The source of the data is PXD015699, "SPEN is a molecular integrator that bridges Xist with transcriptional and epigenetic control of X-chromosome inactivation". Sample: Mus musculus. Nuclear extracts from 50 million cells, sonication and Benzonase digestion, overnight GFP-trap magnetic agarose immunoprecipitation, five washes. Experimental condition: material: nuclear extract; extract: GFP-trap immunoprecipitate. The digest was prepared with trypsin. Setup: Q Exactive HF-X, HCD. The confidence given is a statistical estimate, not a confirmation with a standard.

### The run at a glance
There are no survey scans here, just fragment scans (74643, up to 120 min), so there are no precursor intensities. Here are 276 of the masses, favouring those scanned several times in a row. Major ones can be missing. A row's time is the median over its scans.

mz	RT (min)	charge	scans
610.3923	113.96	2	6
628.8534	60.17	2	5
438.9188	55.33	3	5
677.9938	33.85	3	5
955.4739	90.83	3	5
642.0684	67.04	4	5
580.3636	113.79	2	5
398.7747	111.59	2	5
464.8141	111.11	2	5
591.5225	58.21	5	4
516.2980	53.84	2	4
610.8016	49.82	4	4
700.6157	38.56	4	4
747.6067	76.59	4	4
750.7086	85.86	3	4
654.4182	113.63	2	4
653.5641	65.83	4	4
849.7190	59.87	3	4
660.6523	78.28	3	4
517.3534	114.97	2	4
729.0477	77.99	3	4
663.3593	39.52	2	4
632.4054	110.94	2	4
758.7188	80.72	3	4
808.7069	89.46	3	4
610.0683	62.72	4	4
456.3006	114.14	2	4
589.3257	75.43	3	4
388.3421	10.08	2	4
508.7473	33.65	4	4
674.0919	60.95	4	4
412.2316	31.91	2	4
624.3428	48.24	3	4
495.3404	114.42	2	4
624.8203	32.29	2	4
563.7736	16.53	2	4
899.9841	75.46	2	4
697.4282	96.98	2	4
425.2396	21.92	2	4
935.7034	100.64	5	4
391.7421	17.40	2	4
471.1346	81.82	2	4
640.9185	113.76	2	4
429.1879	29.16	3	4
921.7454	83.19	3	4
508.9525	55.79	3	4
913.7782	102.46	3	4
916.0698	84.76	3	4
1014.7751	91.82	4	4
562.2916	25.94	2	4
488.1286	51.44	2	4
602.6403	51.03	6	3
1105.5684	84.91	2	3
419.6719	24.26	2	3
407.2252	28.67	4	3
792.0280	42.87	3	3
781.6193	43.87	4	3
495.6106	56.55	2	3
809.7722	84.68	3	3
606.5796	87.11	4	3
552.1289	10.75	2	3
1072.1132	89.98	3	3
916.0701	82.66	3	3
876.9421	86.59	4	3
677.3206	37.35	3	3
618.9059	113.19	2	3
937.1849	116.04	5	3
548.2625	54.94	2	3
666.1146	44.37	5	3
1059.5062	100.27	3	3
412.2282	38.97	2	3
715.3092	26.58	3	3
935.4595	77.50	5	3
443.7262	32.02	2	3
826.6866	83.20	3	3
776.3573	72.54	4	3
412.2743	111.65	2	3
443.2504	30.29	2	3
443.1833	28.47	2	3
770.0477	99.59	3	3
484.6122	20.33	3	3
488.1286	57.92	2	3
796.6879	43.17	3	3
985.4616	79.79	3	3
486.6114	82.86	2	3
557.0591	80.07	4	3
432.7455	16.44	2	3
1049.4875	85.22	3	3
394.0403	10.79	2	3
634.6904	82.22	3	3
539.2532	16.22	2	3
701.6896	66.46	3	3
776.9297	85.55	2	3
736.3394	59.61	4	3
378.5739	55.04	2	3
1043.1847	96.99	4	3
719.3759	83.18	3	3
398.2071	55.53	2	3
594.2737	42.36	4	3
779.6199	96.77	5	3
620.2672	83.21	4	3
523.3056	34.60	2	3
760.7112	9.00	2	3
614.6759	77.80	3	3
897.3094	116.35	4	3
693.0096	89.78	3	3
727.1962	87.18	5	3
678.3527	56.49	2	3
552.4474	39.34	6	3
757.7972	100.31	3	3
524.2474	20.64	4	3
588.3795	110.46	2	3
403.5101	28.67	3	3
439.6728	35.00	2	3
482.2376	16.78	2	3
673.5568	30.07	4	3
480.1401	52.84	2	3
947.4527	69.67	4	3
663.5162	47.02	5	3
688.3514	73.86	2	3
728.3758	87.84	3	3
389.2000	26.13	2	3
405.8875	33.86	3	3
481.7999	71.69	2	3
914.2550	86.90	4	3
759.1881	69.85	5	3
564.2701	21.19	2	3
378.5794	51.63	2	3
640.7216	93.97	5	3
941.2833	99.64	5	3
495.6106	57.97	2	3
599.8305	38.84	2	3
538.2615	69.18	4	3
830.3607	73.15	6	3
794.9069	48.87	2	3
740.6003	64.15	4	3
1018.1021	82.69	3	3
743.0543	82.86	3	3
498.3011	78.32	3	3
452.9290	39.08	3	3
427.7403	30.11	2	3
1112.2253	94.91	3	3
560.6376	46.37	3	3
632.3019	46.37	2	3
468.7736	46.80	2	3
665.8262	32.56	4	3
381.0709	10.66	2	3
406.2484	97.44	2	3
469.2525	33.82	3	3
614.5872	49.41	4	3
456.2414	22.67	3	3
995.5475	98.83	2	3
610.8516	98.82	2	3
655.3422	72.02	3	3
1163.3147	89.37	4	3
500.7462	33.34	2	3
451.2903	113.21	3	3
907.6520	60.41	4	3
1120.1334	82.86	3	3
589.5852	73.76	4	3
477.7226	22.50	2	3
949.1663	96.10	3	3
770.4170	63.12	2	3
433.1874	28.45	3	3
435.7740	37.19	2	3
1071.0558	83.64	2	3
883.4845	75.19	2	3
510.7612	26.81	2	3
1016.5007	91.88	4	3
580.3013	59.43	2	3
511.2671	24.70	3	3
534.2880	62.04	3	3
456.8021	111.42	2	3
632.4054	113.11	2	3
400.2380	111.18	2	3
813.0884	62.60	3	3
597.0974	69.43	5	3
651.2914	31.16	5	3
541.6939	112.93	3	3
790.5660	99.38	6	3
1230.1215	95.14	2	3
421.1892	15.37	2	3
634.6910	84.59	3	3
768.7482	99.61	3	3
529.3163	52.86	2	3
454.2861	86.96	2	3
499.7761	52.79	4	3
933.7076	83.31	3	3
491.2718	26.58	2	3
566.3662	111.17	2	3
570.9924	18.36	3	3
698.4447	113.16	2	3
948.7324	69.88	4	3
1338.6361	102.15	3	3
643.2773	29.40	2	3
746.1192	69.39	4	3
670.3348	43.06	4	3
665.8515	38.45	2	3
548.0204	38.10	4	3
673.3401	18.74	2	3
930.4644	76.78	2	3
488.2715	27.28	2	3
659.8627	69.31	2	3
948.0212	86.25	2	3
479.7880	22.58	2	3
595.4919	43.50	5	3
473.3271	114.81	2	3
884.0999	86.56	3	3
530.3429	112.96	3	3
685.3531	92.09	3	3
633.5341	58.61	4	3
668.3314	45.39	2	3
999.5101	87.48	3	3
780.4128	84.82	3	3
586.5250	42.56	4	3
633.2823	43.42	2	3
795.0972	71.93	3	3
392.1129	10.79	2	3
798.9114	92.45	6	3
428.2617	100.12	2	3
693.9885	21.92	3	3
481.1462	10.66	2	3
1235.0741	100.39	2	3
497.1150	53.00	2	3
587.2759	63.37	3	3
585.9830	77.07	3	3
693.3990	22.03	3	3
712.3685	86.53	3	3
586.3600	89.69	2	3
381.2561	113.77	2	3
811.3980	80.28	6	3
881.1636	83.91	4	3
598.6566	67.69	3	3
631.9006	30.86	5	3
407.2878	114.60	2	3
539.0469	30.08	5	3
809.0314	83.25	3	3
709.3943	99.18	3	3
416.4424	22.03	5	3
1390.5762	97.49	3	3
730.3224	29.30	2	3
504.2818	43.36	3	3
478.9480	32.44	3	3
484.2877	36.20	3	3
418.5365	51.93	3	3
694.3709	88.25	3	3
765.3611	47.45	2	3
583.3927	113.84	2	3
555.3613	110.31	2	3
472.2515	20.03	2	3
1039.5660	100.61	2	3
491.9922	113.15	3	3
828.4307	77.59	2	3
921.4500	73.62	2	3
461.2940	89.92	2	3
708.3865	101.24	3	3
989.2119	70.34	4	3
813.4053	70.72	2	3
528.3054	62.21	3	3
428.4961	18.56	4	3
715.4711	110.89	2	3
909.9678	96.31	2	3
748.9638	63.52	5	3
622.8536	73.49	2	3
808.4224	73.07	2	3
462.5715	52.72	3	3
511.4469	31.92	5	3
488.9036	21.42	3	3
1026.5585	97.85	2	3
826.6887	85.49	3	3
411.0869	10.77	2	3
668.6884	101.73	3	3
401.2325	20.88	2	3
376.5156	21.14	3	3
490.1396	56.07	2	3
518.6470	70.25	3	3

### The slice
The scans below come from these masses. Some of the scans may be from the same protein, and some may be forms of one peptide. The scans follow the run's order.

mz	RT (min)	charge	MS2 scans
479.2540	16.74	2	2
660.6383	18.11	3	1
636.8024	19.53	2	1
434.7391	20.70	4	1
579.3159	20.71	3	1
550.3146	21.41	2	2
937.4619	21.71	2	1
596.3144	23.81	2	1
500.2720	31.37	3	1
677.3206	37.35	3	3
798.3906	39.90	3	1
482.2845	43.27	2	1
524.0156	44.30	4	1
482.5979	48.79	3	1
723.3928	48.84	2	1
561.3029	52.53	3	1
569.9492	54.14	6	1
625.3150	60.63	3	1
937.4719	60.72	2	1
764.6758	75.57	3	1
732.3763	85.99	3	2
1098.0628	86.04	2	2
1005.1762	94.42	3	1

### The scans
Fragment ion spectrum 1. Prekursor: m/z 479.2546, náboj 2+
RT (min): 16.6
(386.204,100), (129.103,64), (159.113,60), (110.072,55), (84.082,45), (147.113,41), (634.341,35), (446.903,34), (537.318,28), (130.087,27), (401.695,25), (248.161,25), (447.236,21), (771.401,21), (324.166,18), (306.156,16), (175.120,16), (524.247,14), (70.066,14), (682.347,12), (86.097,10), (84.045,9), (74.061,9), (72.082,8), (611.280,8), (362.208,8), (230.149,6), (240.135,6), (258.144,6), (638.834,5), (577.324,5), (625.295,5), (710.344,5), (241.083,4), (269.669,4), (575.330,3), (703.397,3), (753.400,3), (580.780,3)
Proposed peptide: SVHGTEVTK, firm
Protein: Zinc finger protein 638 (Znf638, Q61464)
Marked peaks:
(386.204,100) (y7^2), (129.103,64) (y1-H2O), (159.113,60) (a2), (110.072,55) (Imm-H), (84.082,45) (Imm-K-NH3), (147.113,41) (y1), (634.341,35) (y6), (446.903,34) (none), (537.318,28) (none), (130.087,27) (y1-NH3), (401.695,25) (none), (248.161,25) (y2), (447.236,21) (none), (771.401,21) (y7), (324.166,18) (b3), (306.156,16) (b3-H2O), (175.120,16) (none), (524.247,14) (none), (70.066,14) (none), (682.347,12) (none), (86.097,10) (none), (84.045,9) (Imm-E-H2O), (74.061,9) (Imm-T), (72.082,8) (Imm-V), (611.280,8) (b6), (362.208,8) (none), (230.149,6) (y2-H2O), (240.135,6) (none), (258.144,6) (none), (638.834,5) (none), (577.324,5) (y5), (625.295,5) (none), (710.344,5) (b7), (241.083,4) (none), (269.669,4) (none), (575.330,3) (none), (703.397,3) (none), (753.400,3) (none), (580.780,3) (none)

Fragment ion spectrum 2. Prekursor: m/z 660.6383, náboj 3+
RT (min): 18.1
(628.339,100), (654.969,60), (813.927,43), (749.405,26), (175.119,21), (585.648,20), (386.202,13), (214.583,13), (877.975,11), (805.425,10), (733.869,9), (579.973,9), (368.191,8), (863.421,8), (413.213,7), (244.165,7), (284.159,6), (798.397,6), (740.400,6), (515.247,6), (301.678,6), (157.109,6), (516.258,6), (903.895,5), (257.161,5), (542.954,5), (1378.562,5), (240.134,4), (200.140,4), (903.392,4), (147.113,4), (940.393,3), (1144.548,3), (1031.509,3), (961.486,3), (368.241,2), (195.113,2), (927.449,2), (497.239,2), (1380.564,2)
Proposed peptide: unknown

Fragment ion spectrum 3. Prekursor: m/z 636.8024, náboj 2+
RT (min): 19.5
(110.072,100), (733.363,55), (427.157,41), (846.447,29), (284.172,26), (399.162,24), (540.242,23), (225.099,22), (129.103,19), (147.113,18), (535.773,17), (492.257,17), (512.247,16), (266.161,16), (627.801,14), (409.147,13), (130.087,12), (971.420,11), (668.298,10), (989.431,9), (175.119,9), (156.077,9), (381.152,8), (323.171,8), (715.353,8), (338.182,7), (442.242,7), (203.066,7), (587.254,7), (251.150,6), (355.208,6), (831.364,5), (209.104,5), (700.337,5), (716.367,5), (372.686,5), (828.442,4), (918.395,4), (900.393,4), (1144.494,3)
Proposed peptide: SDSHLGAYSAHK, firm
Protein: Zinc finger protein 638 (Znf638, Q61464)
Marked peaks:
(110.072,100) (Imm-H), (733.363,55) (y7), (427.157,41) (b4), (846.447,29) (y8), (284.172,26) (y2), (399.162,24) (a4), (540.242,23) (b5), (225.099,22) (internal SH), (129.103,19) (y1-H2O), (147.113,18) (y1), (535.773,17) (y10^2), (492.257,17) (y9^2), (512.247,16) (a5), (266.161,16) (y2-H2O), (627.801,14) (prec-H2O^2), (409.147,13) (b4-H2O), (130.087,12) (y1-NH3), (971.420,11) (b10-H2O), (668.298,10) (b7), (989.431,9) (b10), (175.119,9) (none), (156.077,9) (none), (381.152,8) (none), (323.171,8) (none), (715.353,8) (y7-H2O), (338.182,7) (y3-NH3), (442.242,7) (y4), (203.066,7) (b2), (587.254,7) (none), (251.150,6) (internal HL), (355.208,6) (y3), (831.364,5) (b8), (209.104,5) (internal AH), (700.337,5) (none), (716.367,5) (none), (372.686,5) (none), (828.442,4) (y8-H2O), (918.395,4) (b9), (900.393,4) (b9-H2O), (1144.494,3) (none)

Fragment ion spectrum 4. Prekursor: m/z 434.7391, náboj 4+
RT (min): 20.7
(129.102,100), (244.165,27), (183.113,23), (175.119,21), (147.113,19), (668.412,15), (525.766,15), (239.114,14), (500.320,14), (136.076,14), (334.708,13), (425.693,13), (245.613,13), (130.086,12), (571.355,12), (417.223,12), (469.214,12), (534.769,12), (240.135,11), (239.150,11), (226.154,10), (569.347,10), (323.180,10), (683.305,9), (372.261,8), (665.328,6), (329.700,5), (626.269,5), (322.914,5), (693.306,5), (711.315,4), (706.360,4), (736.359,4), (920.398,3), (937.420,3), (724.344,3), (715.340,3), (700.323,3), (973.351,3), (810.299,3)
Proposed peptide: HTETVDKGLSPAQKPK, firm
Protein: Zinc finger protein 638 (Znf638, Q61464)
Marked peaks:
(129.102,100) (y1-H2O), (244.165,27) (y2), (183.113,23) (none), (175.119,21) (none), (147.113,19) (y1), (668.412,15) (y6), (525.766,15) (b10-H2O^2), (239.114,14) (b2), (500.320,14) (y4), (136.076,14) (none), (334.708,13) (y6^2), (425.693,13) (none), (245.613,13) (none), (130.086,12) (y1-NH3), (571.355,12) (y5), (417.223,12) (none), (469.214,12) (none), (534.769,12) (b10^2), (240.135,11) (none), (239.150,11) (none), (226.154,10) (y2-H2O), (569.347,10) (none), (323.180,10) (none), (683.305,9) (b6), (372.261,8) (y3), (665.328,6) (none), (329.700,5) (none), (626.269,5) (none), (322.914,5) (none), (693.306,5) (none), (711.315,4) (none), (706.360,4) (none), (736.359,4) (none), (920.398,3) (none), (937.420,3) (none), (724.344,3) (none), (715.340,3) (none), (700.323,3) (none), (973.351,3) (none), (810.299,3) (none)

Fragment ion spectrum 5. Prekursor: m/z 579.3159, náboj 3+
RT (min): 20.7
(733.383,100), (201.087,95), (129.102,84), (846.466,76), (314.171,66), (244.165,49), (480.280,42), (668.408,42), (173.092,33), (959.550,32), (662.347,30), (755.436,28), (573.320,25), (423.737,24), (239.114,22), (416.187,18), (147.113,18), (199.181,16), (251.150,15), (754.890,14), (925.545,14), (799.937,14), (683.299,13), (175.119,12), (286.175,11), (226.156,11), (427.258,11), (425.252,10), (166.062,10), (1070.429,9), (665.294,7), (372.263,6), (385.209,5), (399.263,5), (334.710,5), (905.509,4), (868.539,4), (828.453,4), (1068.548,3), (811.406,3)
Same neutral mass as scan 4, in a different charge state and at about the same time. The peaks in common include scan 4's b2, b6, y1, y2, y3, y6 and y6^2.
Proposed peptide: HTETVDKGLSPAQKPK, firm
Protein: Zinc finger protein 638 (Znf638, Q61464)
Marked peaks:
(733.383,100) (none), (201.087,95) (none), (129.102,84) (y1-H2O), (846.466,76) (none), (314.171,66) (none), (244.165,49) (y2), (480.280,42) (none), (668.408,42) (y6), (173.092,33) (none), (959.550,32) (none), (662.347,30) (none), (755.436,28) (y7), (573.320,25) (prec-H2O^3), (423.737,24) (none), (239.114,22) (b2), (416.187,18) (none), (147.113,18) (y1), (199.181,16) (none), (251.150,15) (none), (754.890,14) (none), (925.545,14) (y9), (799.937,14) (y15^2), (683.299,13) (b6), (175.119,12) (none), (286.175,11) (none), (226.156,11) (y2-H2O), (427.258,11) (none), (425.252,10) (internal PAQK), (166.062,10) (none), (1070.429,9) (none), (665.294,7) (b6-H2O), (372.263,6) (y3), (385.209,5) (none), (399.263,5) (none), (334.710,5) (y6^2), (905.509,4) (none), (868.539,4) (y8), (828.453,4) (none), (1068.548,3) (b10), (811.406,3) (b7)

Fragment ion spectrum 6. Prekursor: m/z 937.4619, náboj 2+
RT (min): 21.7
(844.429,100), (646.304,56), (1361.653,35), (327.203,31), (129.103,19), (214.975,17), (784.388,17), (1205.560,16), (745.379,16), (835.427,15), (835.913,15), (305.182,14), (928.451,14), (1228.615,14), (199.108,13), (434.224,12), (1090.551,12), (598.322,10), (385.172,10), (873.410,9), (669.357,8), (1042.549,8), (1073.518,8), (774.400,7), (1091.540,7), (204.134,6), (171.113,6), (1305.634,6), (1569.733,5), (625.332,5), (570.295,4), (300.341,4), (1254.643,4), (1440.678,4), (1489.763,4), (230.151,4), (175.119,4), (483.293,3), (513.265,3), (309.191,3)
Proposed peptide: ADPTKGVDQTSKPDETGK, firm
Protein: a variant or close relative of Zinc finger protein 638 (Znf638, Q61464)
Marked peaks:
(844.429,100) (y16^2), (646.304,56) (y6), (1361.653,35) (y13), (327.203,31) (internal PTK), (129.103,19) (y1-H2O), (214.975,17) (none), (784.388,17) (b8), (1205.560,16) (y11), (745.379,16) (y14^2), (835.427,15) (y16-H2O^2), (835.913,15) (none), (305.182,14) (y3), (928.451,14) (prec-H2O^2), (1228.615,14) (b12), (199.108,13) (internal PT), (434.224,12) (y4), (1090.551,12) (y10), (598.322,10) (internal PTKGVD), (385.172,10) (b4), (873.410,9) (none), (669.357,8) (b7), (1042.549,8) (none), (1073.518,8) (y10-NH3), (774.400,7) (y7), (1091.540,7) (none), (204.134,6) (y2), (171.113,6) (internal PT-CO), (1305.634,6) (none), (1569.733,5) (b15), (625.332,5) (none), (570.295,4) (b6), (300.341,4) (none), (1254.643,4) (none), (1440.678,4) (b14), (1489.763,4) (y14), (230.151,4) (internal TK), (175.119,4) (none), (483.293,3) (internal PTKGV), (513.265,3) (b5), (309.191,3) (internal PTK-H2O)

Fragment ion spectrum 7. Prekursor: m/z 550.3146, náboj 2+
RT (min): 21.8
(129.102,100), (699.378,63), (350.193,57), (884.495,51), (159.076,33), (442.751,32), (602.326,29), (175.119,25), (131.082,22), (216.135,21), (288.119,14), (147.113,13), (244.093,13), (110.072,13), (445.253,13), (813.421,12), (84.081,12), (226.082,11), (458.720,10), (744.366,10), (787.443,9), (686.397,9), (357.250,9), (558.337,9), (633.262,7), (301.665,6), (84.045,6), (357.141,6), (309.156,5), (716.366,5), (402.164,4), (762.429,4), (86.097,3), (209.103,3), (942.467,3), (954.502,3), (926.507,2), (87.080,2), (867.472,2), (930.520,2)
Proposed peptide: SKPTQIGVNR, firm
Protein: Zinc finger protein 638 (Znf638, Q61464)
Marked peaks:
(129.102,100) (none), (699.378,63) (none), (350.193,57) (none), (884.495,51) (y8), (159.076,33) (none), (442.751,32) (y8^2), (602.326,29) (none), (175.119,25) (y1), (131.082,22) (none), (216.135,21) (b2), (288.119,14) (none), (147.113,13) (none), (244.093,13) (none), (110.072,13) (none), (445.253,13) (y4), (813.421,12) (none), (84.081,12) (Imm-K-NH3), (226.082,11) (none), (458.720,10) (none), (744.366,10) (none), (787.443,9) (y7), (686.397,9) (y6), (357.250,9) (none), (558.337,9) (y5), (633.262,7) (none), (301.665,6) (none), (84.045,6) (Imm-Q-NH3), (357.141,6) (none), (309.156,5) (none), (716.366,5) (none), (402.164,4) (none), (762.429,4) (none), (86.097,3) (Imm-L/I), (209.103,3) (none), (942.467,3) (none), (954.502,3) (none), (926.507,2) (none), (87.080,2) (none), (867.472,2) (y8-NH3), (930.520,2) (none)

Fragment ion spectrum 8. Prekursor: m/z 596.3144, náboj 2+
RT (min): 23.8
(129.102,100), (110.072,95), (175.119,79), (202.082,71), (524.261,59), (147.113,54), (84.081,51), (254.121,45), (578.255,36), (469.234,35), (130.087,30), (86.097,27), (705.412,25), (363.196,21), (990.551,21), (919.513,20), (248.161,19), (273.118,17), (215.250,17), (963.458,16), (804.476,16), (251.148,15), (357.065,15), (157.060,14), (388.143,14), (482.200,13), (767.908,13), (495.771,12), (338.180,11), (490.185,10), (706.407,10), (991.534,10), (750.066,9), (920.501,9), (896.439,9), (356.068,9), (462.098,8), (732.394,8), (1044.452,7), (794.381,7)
Proposed peptide: SNADVSKEITK, firm
Protein: DNA repair and recombination protein RAD54B (Rad54b, Q6PFE3)
Marked peaks:
(129.102,100) (y1-H2O), (110.072,95) (none), (175.119,79) (none), (202.082,71) (b2), (524.261,59) (none), (147.113,54) (y1), (84.081,51) (Imm-K-NH3), (254.121,45) (none), (578.255,36) (none), (469.234,35) (none), (130.087,30) (y1-NH3), (86.097,27) (Imm-L/I), (705.412,25) (y6), (363.196,21) (none), (990.551,21) (y9), (919.513,20) (y8), (248.161,19) (y2), (273.118,17) (b3), (215.250,17) (none), (963.458,16) (none), (804.476,16) (y7), (251.148,15) (none), (357.065,15) (none), (157.060,14) (none), (388.143,14) (b4), (482.200,13) (none), (767.908,13) (none), (495.771,12) (y9^2), (338.180,11) (none), (490.185,10) (none), (706.407,10) (none), (991.534,10) (none), (750.066,9) (none), (920.501,9) (none), (896.439,9) (none), (356.068,9) (none), (462.098,8) (none), (732.394,8) (none), (1044.452,7) (none), (794.381,7) (none)

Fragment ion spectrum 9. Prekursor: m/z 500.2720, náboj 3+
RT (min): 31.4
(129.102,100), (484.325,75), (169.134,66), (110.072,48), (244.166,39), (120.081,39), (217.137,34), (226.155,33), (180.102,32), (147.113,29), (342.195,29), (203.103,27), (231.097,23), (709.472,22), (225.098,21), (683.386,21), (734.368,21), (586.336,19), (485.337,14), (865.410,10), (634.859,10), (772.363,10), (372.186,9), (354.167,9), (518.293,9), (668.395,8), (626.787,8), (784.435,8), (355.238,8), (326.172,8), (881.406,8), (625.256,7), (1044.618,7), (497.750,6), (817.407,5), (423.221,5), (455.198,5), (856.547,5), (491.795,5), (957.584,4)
Proposed peptide: TESHSTFPKPVLR, firm
Protein: Zinc finger protein 638 (Znf638, Q61464)
Marked peaks:
(129.102,100) (none), (484.325,75) (y4), (169.134,66) (none), (110.072,48) (Imm-H), (244.166,39) (none), (120.081,39) (Imm-F), (217.137,34) (none), (226.155,33) (none), (180.102,32) (none), (147.113,29) (none), (342.195,29) (none), (203.103,27) (a2), (231.097,23) (b2), (709.472,22) (y6), (225.098,21) (none), (683.386,21) (none), (734.368,21) (none), (586.336,19) (none), (485.337,14) (none), (865.410,10) (none), (634.859,10) (y11^2), (772.363,10) (none), (372.186,9) (none), (354.167,9) (none), (518.293,9) (none), (668.395,8) (none), (626.787,8) (none), (784.435,8) (none), (355.238,8) (y6^2), (326.172,8) (none), (881.406,8) (none), (625.256,7) (b6-H2O), (1044.618,7) (y9), (497.750,6) (none), (817.407,5) (none), (423.221,5) (none), (455.198,5) (none), (856.547,5) (y7), (491.795,5) (none), (957.584,4) (y8)

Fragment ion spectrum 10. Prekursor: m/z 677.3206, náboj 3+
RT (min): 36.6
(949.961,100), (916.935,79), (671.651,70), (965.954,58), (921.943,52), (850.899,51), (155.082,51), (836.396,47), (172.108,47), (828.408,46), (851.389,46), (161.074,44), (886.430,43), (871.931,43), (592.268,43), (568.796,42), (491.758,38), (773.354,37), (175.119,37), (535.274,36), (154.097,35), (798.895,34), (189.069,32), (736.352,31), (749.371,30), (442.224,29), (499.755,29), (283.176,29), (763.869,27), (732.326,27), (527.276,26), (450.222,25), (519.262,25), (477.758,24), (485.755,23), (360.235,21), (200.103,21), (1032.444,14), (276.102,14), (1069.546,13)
Proposed peptide: no confident match

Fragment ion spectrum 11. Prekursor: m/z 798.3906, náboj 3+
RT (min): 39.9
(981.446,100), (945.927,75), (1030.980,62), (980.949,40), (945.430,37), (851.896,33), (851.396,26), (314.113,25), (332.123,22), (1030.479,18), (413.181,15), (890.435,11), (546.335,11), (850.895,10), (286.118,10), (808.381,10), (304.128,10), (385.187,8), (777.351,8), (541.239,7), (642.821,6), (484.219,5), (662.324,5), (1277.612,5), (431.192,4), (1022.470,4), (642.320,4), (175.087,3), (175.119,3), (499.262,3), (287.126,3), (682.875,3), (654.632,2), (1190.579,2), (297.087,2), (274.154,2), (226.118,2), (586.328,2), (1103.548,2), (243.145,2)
Proposed peptide: NKETLSNETVSSNVIDYGHASK, good
Protein: Zinc finger protein 638 (Znf638, Q61464)
Marked peaks:
(981.446,100) (none), (945.927,75) (none), (1030.980,62) (none), (980.949,40) (none), (945.430,37) (none), (851.896,33) (y16-H2O^2), (851.396,26) (none), (314.113,25) (none), (332.123,22) (none), (1030.479,18) (none), (413.181,15) (none), (890.435,11) (y8), (546.335,11) (none), (850.895,10) (none), (286.118,10) (none), (808.381,10) (none), (304.128,10) (none), (385.187,8) (none), (777.351,8) (y7), (541.239,7) (none), (642.821,6) (none), (484.219,5) (none), (662.324,5) (y6), (1277.612,5) (y12), (431.192,4) (none), (1022.470,4) (none), (642.320,4) (none), (175.087,3) (none), (175.119,3) (none), (499.262,3) (y5), (287.126,3) (none), (682.875,3) (none), (654.632,2) (none), (1190.579,2) (y11), (297.087,2) (none), (274.154,2) (none), (226.118,2) (b2-NH3), (586.328,2) (none), (1103.548,2) (y10), (243.145,2) (b2)

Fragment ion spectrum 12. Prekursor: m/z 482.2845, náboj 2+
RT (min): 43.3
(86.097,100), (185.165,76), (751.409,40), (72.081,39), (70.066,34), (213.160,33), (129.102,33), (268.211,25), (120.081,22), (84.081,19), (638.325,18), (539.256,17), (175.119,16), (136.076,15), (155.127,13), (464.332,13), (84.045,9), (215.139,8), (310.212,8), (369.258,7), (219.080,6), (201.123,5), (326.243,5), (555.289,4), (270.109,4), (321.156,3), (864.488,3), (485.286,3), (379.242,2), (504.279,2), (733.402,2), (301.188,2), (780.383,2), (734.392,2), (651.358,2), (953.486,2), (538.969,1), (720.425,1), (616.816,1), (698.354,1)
Proposed peptide: VILVSNYR, firm
Protein: DNA repair and recombination protein RAD54B (Rad54b, Q6PFE3)
Marked peaks:
(86.097,100) (Imm-L/I), (185.165,76) (a2), (751.409,40) (y6), (72.081,39) (Imm-V), (70.066,34) (none), (213.160,33) (b2), (129.102,33) (none), (268.211,25) (none), (120.081,22) (none), (84.081,19) (none), (638.325,18) (y5), (539.256,17) (y4), (175.119,16) (y1), (136.076,15) (Imm-Y), (155.127,13) (none), (464.332,13) (none), (84.045,9) (none), (215.139,8) (none), (310.212,8) (none), (369.258,7) (none), (219.080,6) (none), (201.123,5) (none), (326.243,5) (b3), (555.289,4) (none), (270.109,4) (none), (321.156,3) (y2-NH3), (864.488,3) (y7), (485.286,3) (none), (379.242,2) (none), (504.279,2) (none), (733.402,2) (y6-H2O), (301.188,2) (none), (780.383,2) (none), (734.392,2) (none), (651.358,2) (none), (953.486,2) (none), (538.969,1) (none), (720.425,1) (none), (616.816,1) (none), (698.354,1) (none)

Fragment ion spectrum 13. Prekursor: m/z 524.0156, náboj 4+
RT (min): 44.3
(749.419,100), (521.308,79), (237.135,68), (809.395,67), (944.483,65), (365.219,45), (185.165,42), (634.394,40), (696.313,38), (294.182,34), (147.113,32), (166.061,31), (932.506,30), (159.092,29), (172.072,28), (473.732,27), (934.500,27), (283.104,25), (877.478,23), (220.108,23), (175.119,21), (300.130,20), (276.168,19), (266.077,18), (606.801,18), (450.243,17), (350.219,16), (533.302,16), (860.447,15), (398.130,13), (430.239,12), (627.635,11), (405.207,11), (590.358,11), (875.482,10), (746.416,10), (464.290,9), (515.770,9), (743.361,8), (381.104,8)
Proposed peptide: VILDEKEEDEFNVKETR, good
Protein: Zinc finger protein 638 (Znf638, Q61464)
Marked peaks:
(749.419,100) (none), (521.308,79) (none), (237.135,68) (none), (809.395,67) (none), (944.483,65) (none), (365.219,45) (none), (185.165,42) (a2), (634.394,40) (none), (696.313,38) (none), (294.182,34) (none), (147.113,32) (none), (166.061,31) (none), (932.506,30) (none), (159.092,29) (none), (172.072,28) (none), (473.732,27) (none), (934.500,27) (none), (283.104,25) (none), (877.478,23) (none), (220.108,23) (none), (175.119,21) (y1), (300.130,20) (none), (276.168,19) (y2), (266.077,18) (none), (606.801,18) (none), (450.243,17) (none), (350.219,16) (none), (533.302,16) (y4), (860.447,15) (none), (398.130,13) (none), (430.239,12) (none), (627.635,11) (y15^3), (405.207,11) (y3), (590.358,11) (none), (875.482,10) (y7-H2O), (746.416,10) (y6), (464.290,9) (none), (515.770,9) (none), (743.361,8) (none), (381.104,8) (none)
Further peaks fit a co-eluting peptide: NGQDLGVAFK (2+, m/z 524.77): y1 147.11, b2 172.07, y2 294.18, b3 300.13, y3 365.22, y4 464.29, y5 521.31, y6 634.39, y7 749.42, y8 877.48, y9 934.50

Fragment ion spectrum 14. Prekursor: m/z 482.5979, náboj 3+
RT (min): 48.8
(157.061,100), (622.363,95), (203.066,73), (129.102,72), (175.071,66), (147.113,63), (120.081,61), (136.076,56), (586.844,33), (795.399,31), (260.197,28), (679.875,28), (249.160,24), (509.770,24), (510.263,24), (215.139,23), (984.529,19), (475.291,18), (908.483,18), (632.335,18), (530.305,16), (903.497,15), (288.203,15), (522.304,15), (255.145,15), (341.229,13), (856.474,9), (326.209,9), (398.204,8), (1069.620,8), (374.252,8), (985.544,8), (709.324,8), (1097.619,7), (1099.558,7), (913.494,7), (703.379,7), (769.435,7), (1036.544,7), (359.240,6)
Proposed peptide: SDALRPLSMSQLK, firm
Protein: DNA repair and recombination protein RAD54B (Rad54b, Q6PFE3)
Marked peaks:
(157.061,100) (none), (622.363,95) (y11^2), (203.066,73) (b2), (129.102,72) (y1-H2O), (175.071,66) (a2), (147.113,63) (y1), (120.081,61) (none), (136.076,56) (none), (586.844,33) (y10^2), (795.399,31) (none), (260.197,28) (y2), (679.875,28) (y12^2), (249.160,24) (none), (509.770,24) (none), (510.263,24) (none), (215.139,23) (none), (984.529,19) (none), (475.291,18) (y4), (908.483,18) (none), (632.335,18) (none), (530.305,16) (y9^2), (903.497,15) (y8), (288.203,15) (none), (522.304,15) (none), (255.145,15) (none), (341.229,13) (internal ALR), (856.474,9) (none), (326.209,9) (none), (398.204,8) (none), (1069.620,8) (none), (374.252,8) (none), (985.544,8) (none), (709.324,8) (none), (1097.619,7) (none), (1099.558,7) (none), (913.494,7) (none), (703.379,7) (none), (769.435,7) (none), (1036.544,7) (none), (359.240,6) (none)
Further peaks fit a co-eluting peptide: ELAVQIYEEARK (3+, m/z 483.60): y3 374.25, y5 632.34, y6 795.40, y7 908.48, y8 1036.54

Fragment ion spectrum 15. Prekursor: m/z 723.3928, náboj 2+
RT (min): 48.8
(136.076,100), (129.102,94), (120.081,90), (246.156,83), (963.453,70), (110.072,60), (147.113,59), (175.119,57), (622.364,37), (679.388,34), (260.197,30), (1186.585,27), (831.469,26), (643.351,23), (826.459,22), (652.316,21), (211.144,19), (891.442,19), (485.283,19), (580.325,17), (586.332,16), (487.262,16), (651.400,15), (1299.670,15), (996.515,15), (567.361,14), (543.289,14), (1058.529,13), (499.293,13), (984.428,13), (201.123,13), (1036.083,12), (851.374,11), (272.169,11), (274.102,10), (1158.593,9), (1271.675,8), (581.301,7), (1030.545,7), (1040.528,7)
Same neutral mass as scan 14, in a different charge state and at about the same time. Shared peaks include that scan's y1, y2 and y11^2.
Proposed peptide: SDALRPLSMSQLK, firm
Protein: DNA repair and recombination protein RAD54B (Rad54b, Q6PFE3)
Marked peaks:
(136.076,100) (none), (129.102,94) (y1-H2O), (120.081,90) (none), (246.156,83) (none), (963.453,70) (none), (110.072,60) (none), (147.113,59) (y1), (175.119,57) (none), (622.364,37) (y11^2), (679.388,34) (none), (260.197,30) (y2), (1186.585,27) (b11), (831.469,26) (none), (643.351,23) (none), (826.459,22) (none), (652.316,21) (none), (211.144,19) (none), (891.442,19) (none), (485.283,19) (none), (580.325,17) (none), (586.332,16) (none), (487.262,16) (none), (651.400,15) (none), (1299.670,15) (b12), (996.515,15) (none), (567.361,14) (none), (543.289,14) (b5), (1058.529,13) (b10), (499.293,13) (none), (984.428,13) (none), (201.123,13) (none), (1036.083,12) (none), (851.374,11) (none), (272.169,11) (none), (274.102,10) (b3), (1158.593,9) (a11), (1271.675,8) (a12), (581.301,7) (none), (1030.545,7) (none), (1040.528,7) (b10-H2O)

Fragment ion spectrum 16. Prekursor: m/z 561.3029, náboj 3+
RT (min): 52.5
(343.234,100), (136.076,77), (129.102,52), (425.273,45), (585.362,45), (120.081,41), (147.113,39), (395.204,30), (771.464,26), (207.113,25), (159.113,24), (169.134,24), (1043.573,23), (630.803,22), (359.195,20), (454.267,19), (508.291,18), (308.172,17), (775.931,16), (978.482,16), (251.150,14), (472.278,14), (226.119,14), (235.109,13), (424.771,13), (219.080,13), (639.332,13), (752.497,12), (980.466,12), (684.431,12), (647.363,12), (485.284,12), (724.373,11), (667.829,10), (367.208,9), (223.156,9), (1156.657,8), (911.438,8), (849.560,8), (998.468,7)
Proposed peptide: MSGLHISGQSVLEPVK, firm
Protein: Zinc finger protein 638 (Znf638, Q61464)
Marked peaks:
(343.234,100) (y3), (136.076,77) (none), (129.102,52) (y1-H2O), (425.273,45) (none), (585.362,45) (y5), (120.081,41) (none), (147.113,39) (y1), (395.204,30) (internal SGLH), (771.464,26) (y7), (207.113,25) (none), (159.113,24) (none), (169.134,24) (none), (1043.573,23) (y10), (630.803,22) (none), (359.195,20) (none), (454.267,19) (y4-H2O), (508.291,18) (none), (308.172,17) (internal GLH), (775.931,16) (y15^2), (978.482,16) (none), (251.150,14) (internal LH), (472.278,14) (y4), (226.119,14) (none), (235.109,13) (none), (424.771,13) (none), (219.080,13) (b2), (639.332,13) (b6), (752.497,12) (none), (980.466,12) (b10-H2O), (684.431,12) (y6), (647.363,12) (y12^2), (485.284,12) (none), (724.373,11) (none), (667.829,10) (none), (367.208,9) (none), (223.156,9) (internal LH-CO), (1156.657,8) (y11), (911.438,8) (b9), (849.560,8) (none), (998.468,7) (b10)

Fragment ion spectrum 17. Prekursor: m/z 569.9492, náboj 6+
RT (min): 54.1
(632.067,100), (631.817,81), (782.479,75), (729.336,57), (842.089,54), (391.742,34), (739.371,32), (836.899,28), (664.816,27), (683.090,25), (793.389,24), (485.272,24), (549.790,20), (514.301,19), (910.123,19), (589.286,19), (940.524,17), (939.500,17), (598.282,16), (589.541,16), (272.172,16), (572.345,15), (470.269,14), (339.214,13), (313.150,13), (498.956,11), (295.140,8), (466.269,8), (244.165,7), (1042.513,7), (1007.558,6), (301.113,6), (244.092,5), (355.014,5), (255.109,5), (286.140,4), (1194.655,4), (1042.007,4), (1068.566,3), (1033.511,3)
Proposed peptide: unassigned

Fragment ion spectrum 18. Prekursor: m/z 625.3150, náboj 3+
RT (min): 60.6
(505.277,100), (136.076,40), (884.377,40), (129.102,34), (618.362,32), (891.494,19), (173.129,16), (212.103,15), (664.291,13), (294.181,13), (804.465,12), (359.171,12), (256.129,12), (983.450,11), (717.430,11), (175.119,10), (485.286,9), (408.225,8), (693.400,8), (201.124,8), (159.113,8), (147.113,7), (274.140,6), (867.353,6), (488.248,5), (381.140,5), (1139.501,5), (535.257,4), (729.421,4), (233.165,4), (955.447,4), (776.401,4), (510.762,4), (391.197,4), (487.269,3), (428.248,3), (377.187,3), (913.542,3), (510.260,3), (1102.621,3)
Proposed peptide: KYQDEYGVSSVIPNFK, firm
Protein: E3 ubiquitin-protein ligase RNF138 (Rnf138, Q9CQE0)
Marked peaks:
(505.277,100) (y4), (136.076,40) (Imm-Y), (884.377,40) (b7), (129.102,34) (y1-H2O), (618.362,32) (y5), (891.494,19) (y8), (173.129,16) (none), (212.103,15) (internal PN), (664.291,13) (b5), (294.181,13) (y2), (804.465,12) (y7), (359.171,12) (internal PNF), (256.129,12) (internal VSS-H2O), (983.450,11) (b8), (717.430,11) (y6), (175.119,10) (none), (485.286,9) (none), (408.225,8) (y3), (693.400,8) (none), (201.124,8) (none), (159.113,8) (none), (147.113,7) (y1), (274.140,6) (internal VSS), (867.353,6) (b7-NH3), (488.248,5) (y4-NH3), (381.140,5) (none), (1139.501,5) (b10-H2O), (535.257,4) (b4), (729.421,4) (none), (233.165,4) (none), (955.447,4) (a8), (776.401,4) (none), (510.762,4) (none), (391.197,4) (y3-NH3), (487.269,3) (y9-NH3^2), (428.248,3) (none), (377.187,3) (none), (913.542,3) (none), (510.260,3) (none), (1102.621,3) (none)

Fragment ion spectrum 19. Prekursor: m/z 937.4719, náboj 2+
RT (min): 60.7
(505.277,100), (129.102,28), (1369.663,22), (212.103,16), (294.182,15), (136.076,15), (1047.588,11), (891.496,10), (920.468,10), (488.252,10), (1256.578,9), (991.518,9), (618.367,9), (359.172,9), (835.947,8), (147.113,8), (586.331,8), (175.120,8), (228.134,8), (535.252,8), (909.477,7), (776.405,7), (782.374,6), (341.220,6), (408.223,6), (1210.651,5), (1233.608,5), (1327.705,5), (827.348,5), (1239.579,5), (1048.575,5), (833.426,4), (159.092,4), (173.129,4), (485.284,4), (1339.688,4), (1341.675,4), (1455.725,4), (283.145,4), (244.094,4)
Same neutral mass as scan 18, at another charge and at about the same time. Recurring here: that scan's b4, y1, y2, y3, y4, y5 and y8.
Proposed peptide: KYQDEYGVSSVIPNFK, firm
Protein: E3 ubiquitin-protein ligase RNF138 (Rnf138, Q9CQE0)
Marked peaks:
(505.277,100) (y4), (129.102,28) (y1-H2O), (1369.663,22) (b12), (212.103,16) (internal PN), (294.182,15) (y2), (136.076,15) (Imm-Y), (1047.588,11) (y10), (891.496,10) (y8), (920.468,10) (none), (488.252,10) (y4-NH3), (1256.578,9) (b11), (991.518,9) (none), (618.367,9) (y5), (359.172,9) (internal PNF), (835.947,8) (none), (147.113,8) (y1), (586.331,8) (none), (175.120,8) (none), (228.134,8) (none), (535.252,8) (b4), (909.477,7) (none), (776.405,7) (none), (782.374,6) (b14-NH3^2), (341.220,6) (none), (408.223,6) (y3), (1210.651,5) (y11), (1233.608,5) (none), (1327.705,5) (none), (827.348,5) (b6), (1239.579,5) (none), (1048.575,5) (none), (833.426,4) (none), (159.092,4) (none), (173.129,4) (none), (485.284,4) (none), (1339.688,4) (y12), (1341.675,4) (a12), (1455.725,4) (none), (283.145,4) (none), (244.094,4) (internal QD)

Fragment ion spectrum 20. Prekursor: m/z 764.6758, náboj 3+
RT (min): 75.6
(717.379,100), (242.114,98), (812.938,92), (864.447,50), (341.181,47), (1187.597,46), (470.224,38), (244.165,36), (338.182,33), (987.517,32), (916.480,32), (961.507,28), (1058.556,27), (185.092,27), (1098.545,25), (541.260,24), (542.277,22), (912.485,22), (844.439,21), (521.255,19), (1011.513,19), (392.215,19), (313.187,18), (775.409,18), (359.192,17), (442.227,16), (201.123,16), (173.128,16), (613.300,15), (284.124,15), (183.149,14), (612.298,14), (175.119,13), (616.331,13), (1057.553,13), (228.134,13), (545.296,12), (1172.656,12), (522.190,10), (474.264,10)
Proposed peptide: QMDFPGESSSQSFFPVESGTK, good
Protein: Zinc finger protein 638 (Znf638, Q61464)
Marked peaks:
(717.379,100) (y7), (242.114,98) (none), (812.938,92) (none), (864.447,50) (y8), (341.181,47) (none), (1187.597,46) (none), (470.224,38) (internal PVESG), (244.165,36) (none), (338.182,33) (none), (987.517,32) (none), (916.480,32) (none), (961.507,28) (none), (1058.556,27) (none), (185.092,27) (none), (1098.545,25) (y10), (541.260,24) (y10-NH3^2), (542.277,22) (none), (912.485,22) (none), (844.439,21) (none), (521.255,19) (y5), (1011.513,19) (y9), (392.215,19) (y4), (313.187,18) (none), (775.409,18) (none), (359.192,17) (y7^2), (442.227,16) (none), (201.123,16) (none), (173.128,16) (none), (613.300,15) (none), (284.124,15) (internal PGE), (183.149,14) (none), (612.298,14) (none), (175.119,13) (none), (616.331,13) (none), (1057.553,13) (none), (228.134,13) (none), (545.296,12) (none), (1172.656,12) (none), (522.190,10) (none), (474.264,10) (none)

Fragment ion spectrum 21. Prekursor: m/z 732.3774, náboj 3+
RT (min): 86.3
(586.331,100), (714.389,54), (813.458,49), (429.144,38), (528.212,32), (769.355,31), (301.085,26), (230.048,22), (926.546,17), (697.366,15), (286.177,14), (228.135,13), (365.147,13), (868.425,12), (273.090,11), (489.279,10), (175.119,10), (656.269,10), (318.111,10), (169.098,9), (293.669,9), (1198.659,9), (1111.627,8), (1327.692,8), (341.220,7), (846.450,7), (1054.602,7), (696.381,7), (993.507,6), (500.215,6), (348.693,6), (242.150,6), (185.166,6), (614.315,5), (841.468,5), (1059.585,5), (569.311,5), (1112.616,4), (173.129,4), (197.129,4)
Proposed peptide: IRENVSFFFQNITNQAPAV, tentative
Protein: DNA repair and recombination protein RAD54B (Rad54b, Q6PFE3), if the peptide is right
Marked peaks:
(586.331,100) (none), (714.389,54) (none), (813.458,49) (y8), (429.144,38) (none), (528.212,32) (none), (769.355,31) (none), (301.085,26) (none), (230.048,22) (none), (926.546,17) (none), (697.366,15) (none), (286.177,14) (y3), (228.135,13) (none), (365.147,13) (none), (868.425,12) (none), (273.090,11) (none), (489.279,10) (none), (175.119,10) (none), (656.269,10) (none), (318.111,10) (none), (169.098,9) (none), (293.669,9) (none), (1198.659,9) (none), (1111.627,8) (none), (1327.692,8) (none), (341.220,7) (none), (846.450,7) (b7), (1054.602,7) (none), (696.381,7) (none), (993.507,6) (b8), (500.215,6) (none), (348.693,6) (none), (242.150,6) (none), (185.166,6) (none), (614.315,5) (none), (841.468,5) (none), (1059.585,5) (none), (569.311,5) (none), (1112.616,4) (none), (173.129,4) (none), (197.129,4) (none)

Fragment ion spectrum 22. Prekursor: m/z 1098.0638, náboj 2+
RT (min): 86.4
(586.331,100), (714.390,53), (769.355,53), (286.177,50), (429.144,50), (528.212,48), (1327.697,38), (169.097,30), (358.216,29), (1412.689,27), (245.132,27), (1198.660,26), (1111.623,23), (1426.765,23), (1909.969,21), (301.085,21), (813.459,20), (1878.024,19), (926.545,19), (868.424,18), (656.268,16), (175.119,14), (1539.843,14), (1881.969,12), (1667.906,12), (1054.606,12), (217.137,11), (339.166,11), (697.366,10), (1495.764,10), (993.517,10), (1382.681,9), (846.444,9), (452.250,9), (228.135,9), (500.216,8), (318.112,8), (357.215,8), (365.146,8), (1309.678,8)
Proposed peptide: IRENVSFFFQNITNQAPAV, good
Protein: DNA repair and recombination protein RAD54B (Rad54b, Q6PFE3)
Marked peaks:
(586.331,100) (none), (714.390,53) (none), (769.355,53) (none), (286.177,50) (y3), (429.144,50) (none), (528.212,48) (none), (1327.697,38) (none), (169.097,30) (none), (358.216,29) (none), (1412.689,27) (none), (245.132,27) (none), (1198.660,26) (none), (1111.623,23) (none), (1426.765,23) (none), (1909.969,21) (b16), (301.085,21) (none), (813.459,20) (y8), (1878.024,19) (none), (926.545,19) (none), (868.424,18) (none), (656.268,16) (none), (175.119,14) (none), (1539.843,14) (none), (1881.969,12) (a16), (1667.906,12) (none), (1054.606,12) (none), (217.137,11) (none), (339.166,11) (none), (697.366,10) (none), (1495.764,10) (b12), (993.517,10) (b8), (1382.681,9) (b11), (846.444,9) (b7), (452.250,9) (none), (228.135,9) (none), (500.216,8) (none), (318.112,8) (none), (357.215,8) (y4), (365.146,8) (none), (1309.678,8) (none)

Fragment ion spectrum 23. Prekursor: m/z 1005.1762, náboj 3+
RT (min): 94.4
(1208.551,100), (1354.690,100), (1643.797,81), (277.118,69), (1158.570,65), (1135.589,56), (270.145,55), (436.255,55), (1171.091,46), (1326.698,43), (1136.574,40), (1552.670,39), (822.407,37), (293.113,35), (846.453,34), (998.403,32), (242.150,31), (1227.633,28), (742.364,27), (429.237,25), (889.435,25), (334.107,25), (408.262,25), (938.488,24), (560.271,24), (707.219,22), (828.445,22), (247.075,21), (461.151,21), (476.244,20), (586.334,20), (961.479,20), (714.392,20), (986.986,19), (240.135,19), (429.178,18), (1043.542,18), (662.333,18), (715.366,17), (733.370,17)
Proposed peptide: MDSLLIAGQINTYCQNIKEFTAQNLGK, tentative
Protein: Eukaryotic translation initiation factor 3 subunit H (Eif3h, Q91WK2), if the peptide is right
Marked peaks:
(1208.551,100) (none), (1354.690,100) (none), (1643.797,81) (none), (277.118,69) (none), (1158.570,65) (none), (1135.589,56) (y10), (270.145,55) (none), (436.255,55) (none), (1171.091,46) (y21^2), (1326.698,43) (none), (1136.574,40) (none), (1552.670,39) (none), (822.407,37) (none), (293.113,35) (none), (846.453,34) (none), (998.403,32) (none), (242.150,31) (none), (1227.633,28) (y22^2), (742.364,27) (none), (429.237,25) (none), (889.435,25) (none), (334.107,25) (b3), (408.262,25) (none), (938.488,24) (none), (560.271,24) (b5), (707.219,22) (none), (828.445,22) (none), (247.075,21) (b2), (461.151,21) (none), (476.244,20) (none), (586.334,20) (none), (961.479,20) (none), (714.392,20) (y7-NH3), (986.986,19) (none), (240.135,19) (none), (429.178,18) (b4-H2O), (1043.542,18) (none), (662.333,18) (none), (715.366,17) (none), (733.370,17) (none)
Further peaks fit a co-eluting peptide: EKFAWAIDMTDEDYEF (2+, m/z 1005.43): b5 662.33, b6 733.37, b7 846.45, b8 961.48, b13 1552.67

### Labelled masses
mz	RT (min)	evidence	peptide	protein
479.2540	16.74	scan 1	SVHGTEVTK	Znf638
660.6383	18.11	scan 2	unknown	-
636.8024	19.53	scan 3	SDSHLGAYSAHK	Znf638
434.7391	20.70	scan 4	HTETVDKGLSPAQKPK	Znf638
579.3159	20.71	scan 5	HTETVDKGLSPAQKPK	Znf638
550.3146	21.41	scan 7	SKPTQIGVNR	Znf638
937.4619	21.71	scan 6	ADPTKGVDQTSKPDETGK	a variant or close relative of Znf638
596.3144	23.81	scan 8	SNADVSKEITK	Rad54b
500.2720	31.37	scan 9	TESHSTFPKPVLR	Znf638
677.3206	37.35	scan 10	unknown	-
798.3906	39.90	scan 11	NKETLSNETVSSNVIDYGHASK	Znf638
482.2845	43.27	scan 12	VILVSNYR	Rad54b
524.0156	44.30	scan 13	VILDEKEEDEFNVKETR	Znf638
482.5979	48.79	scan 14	SDALRPLSMSQLK	Rad54b
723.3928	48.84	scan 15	SDALRPLSMSQLK	Rad54b
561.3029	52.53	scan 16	MSGLHISGQSVLEPVK	Znf638
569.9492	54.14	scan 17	unknown	-
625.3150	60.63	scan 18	KYQDEYGVSSVIPNFK	Rnf138
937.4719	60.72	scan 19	KYQDEYGVSSVIPNFK	Rnf138
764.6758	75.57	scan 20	QMDFPGESSSQSFFPVESGTK	Znf638
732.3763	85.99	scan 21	IRENVSFFFQNITNQAPAV (uncertain)	Rad54b, if the peptide is right
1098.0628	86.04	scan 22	IRENVSFFFQNITNQAPAV	Rad54b
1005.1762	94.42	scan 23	MDSLLIAGQINTYCQNIKEFTAQNLGK (uncertain)	Eif3h, if the peptide is right

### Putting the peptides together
- Scans 1, 3, 4, 5, 6, 7, 9, 11, 13, 16 and 20: 10 peptides of Zinc finger protein 638 (Znf638, Q61464) or of its close relatives.
- Scans 8, 12, 14, 15 and 22: 4 peptides of DNA repair and recombination protein RAD54B (Rad54b, Q6PFE3). These scans cover residues 26-36, 641-648, 836-848 and 868-886 of its 886 residues. Scan 21 may belong here too.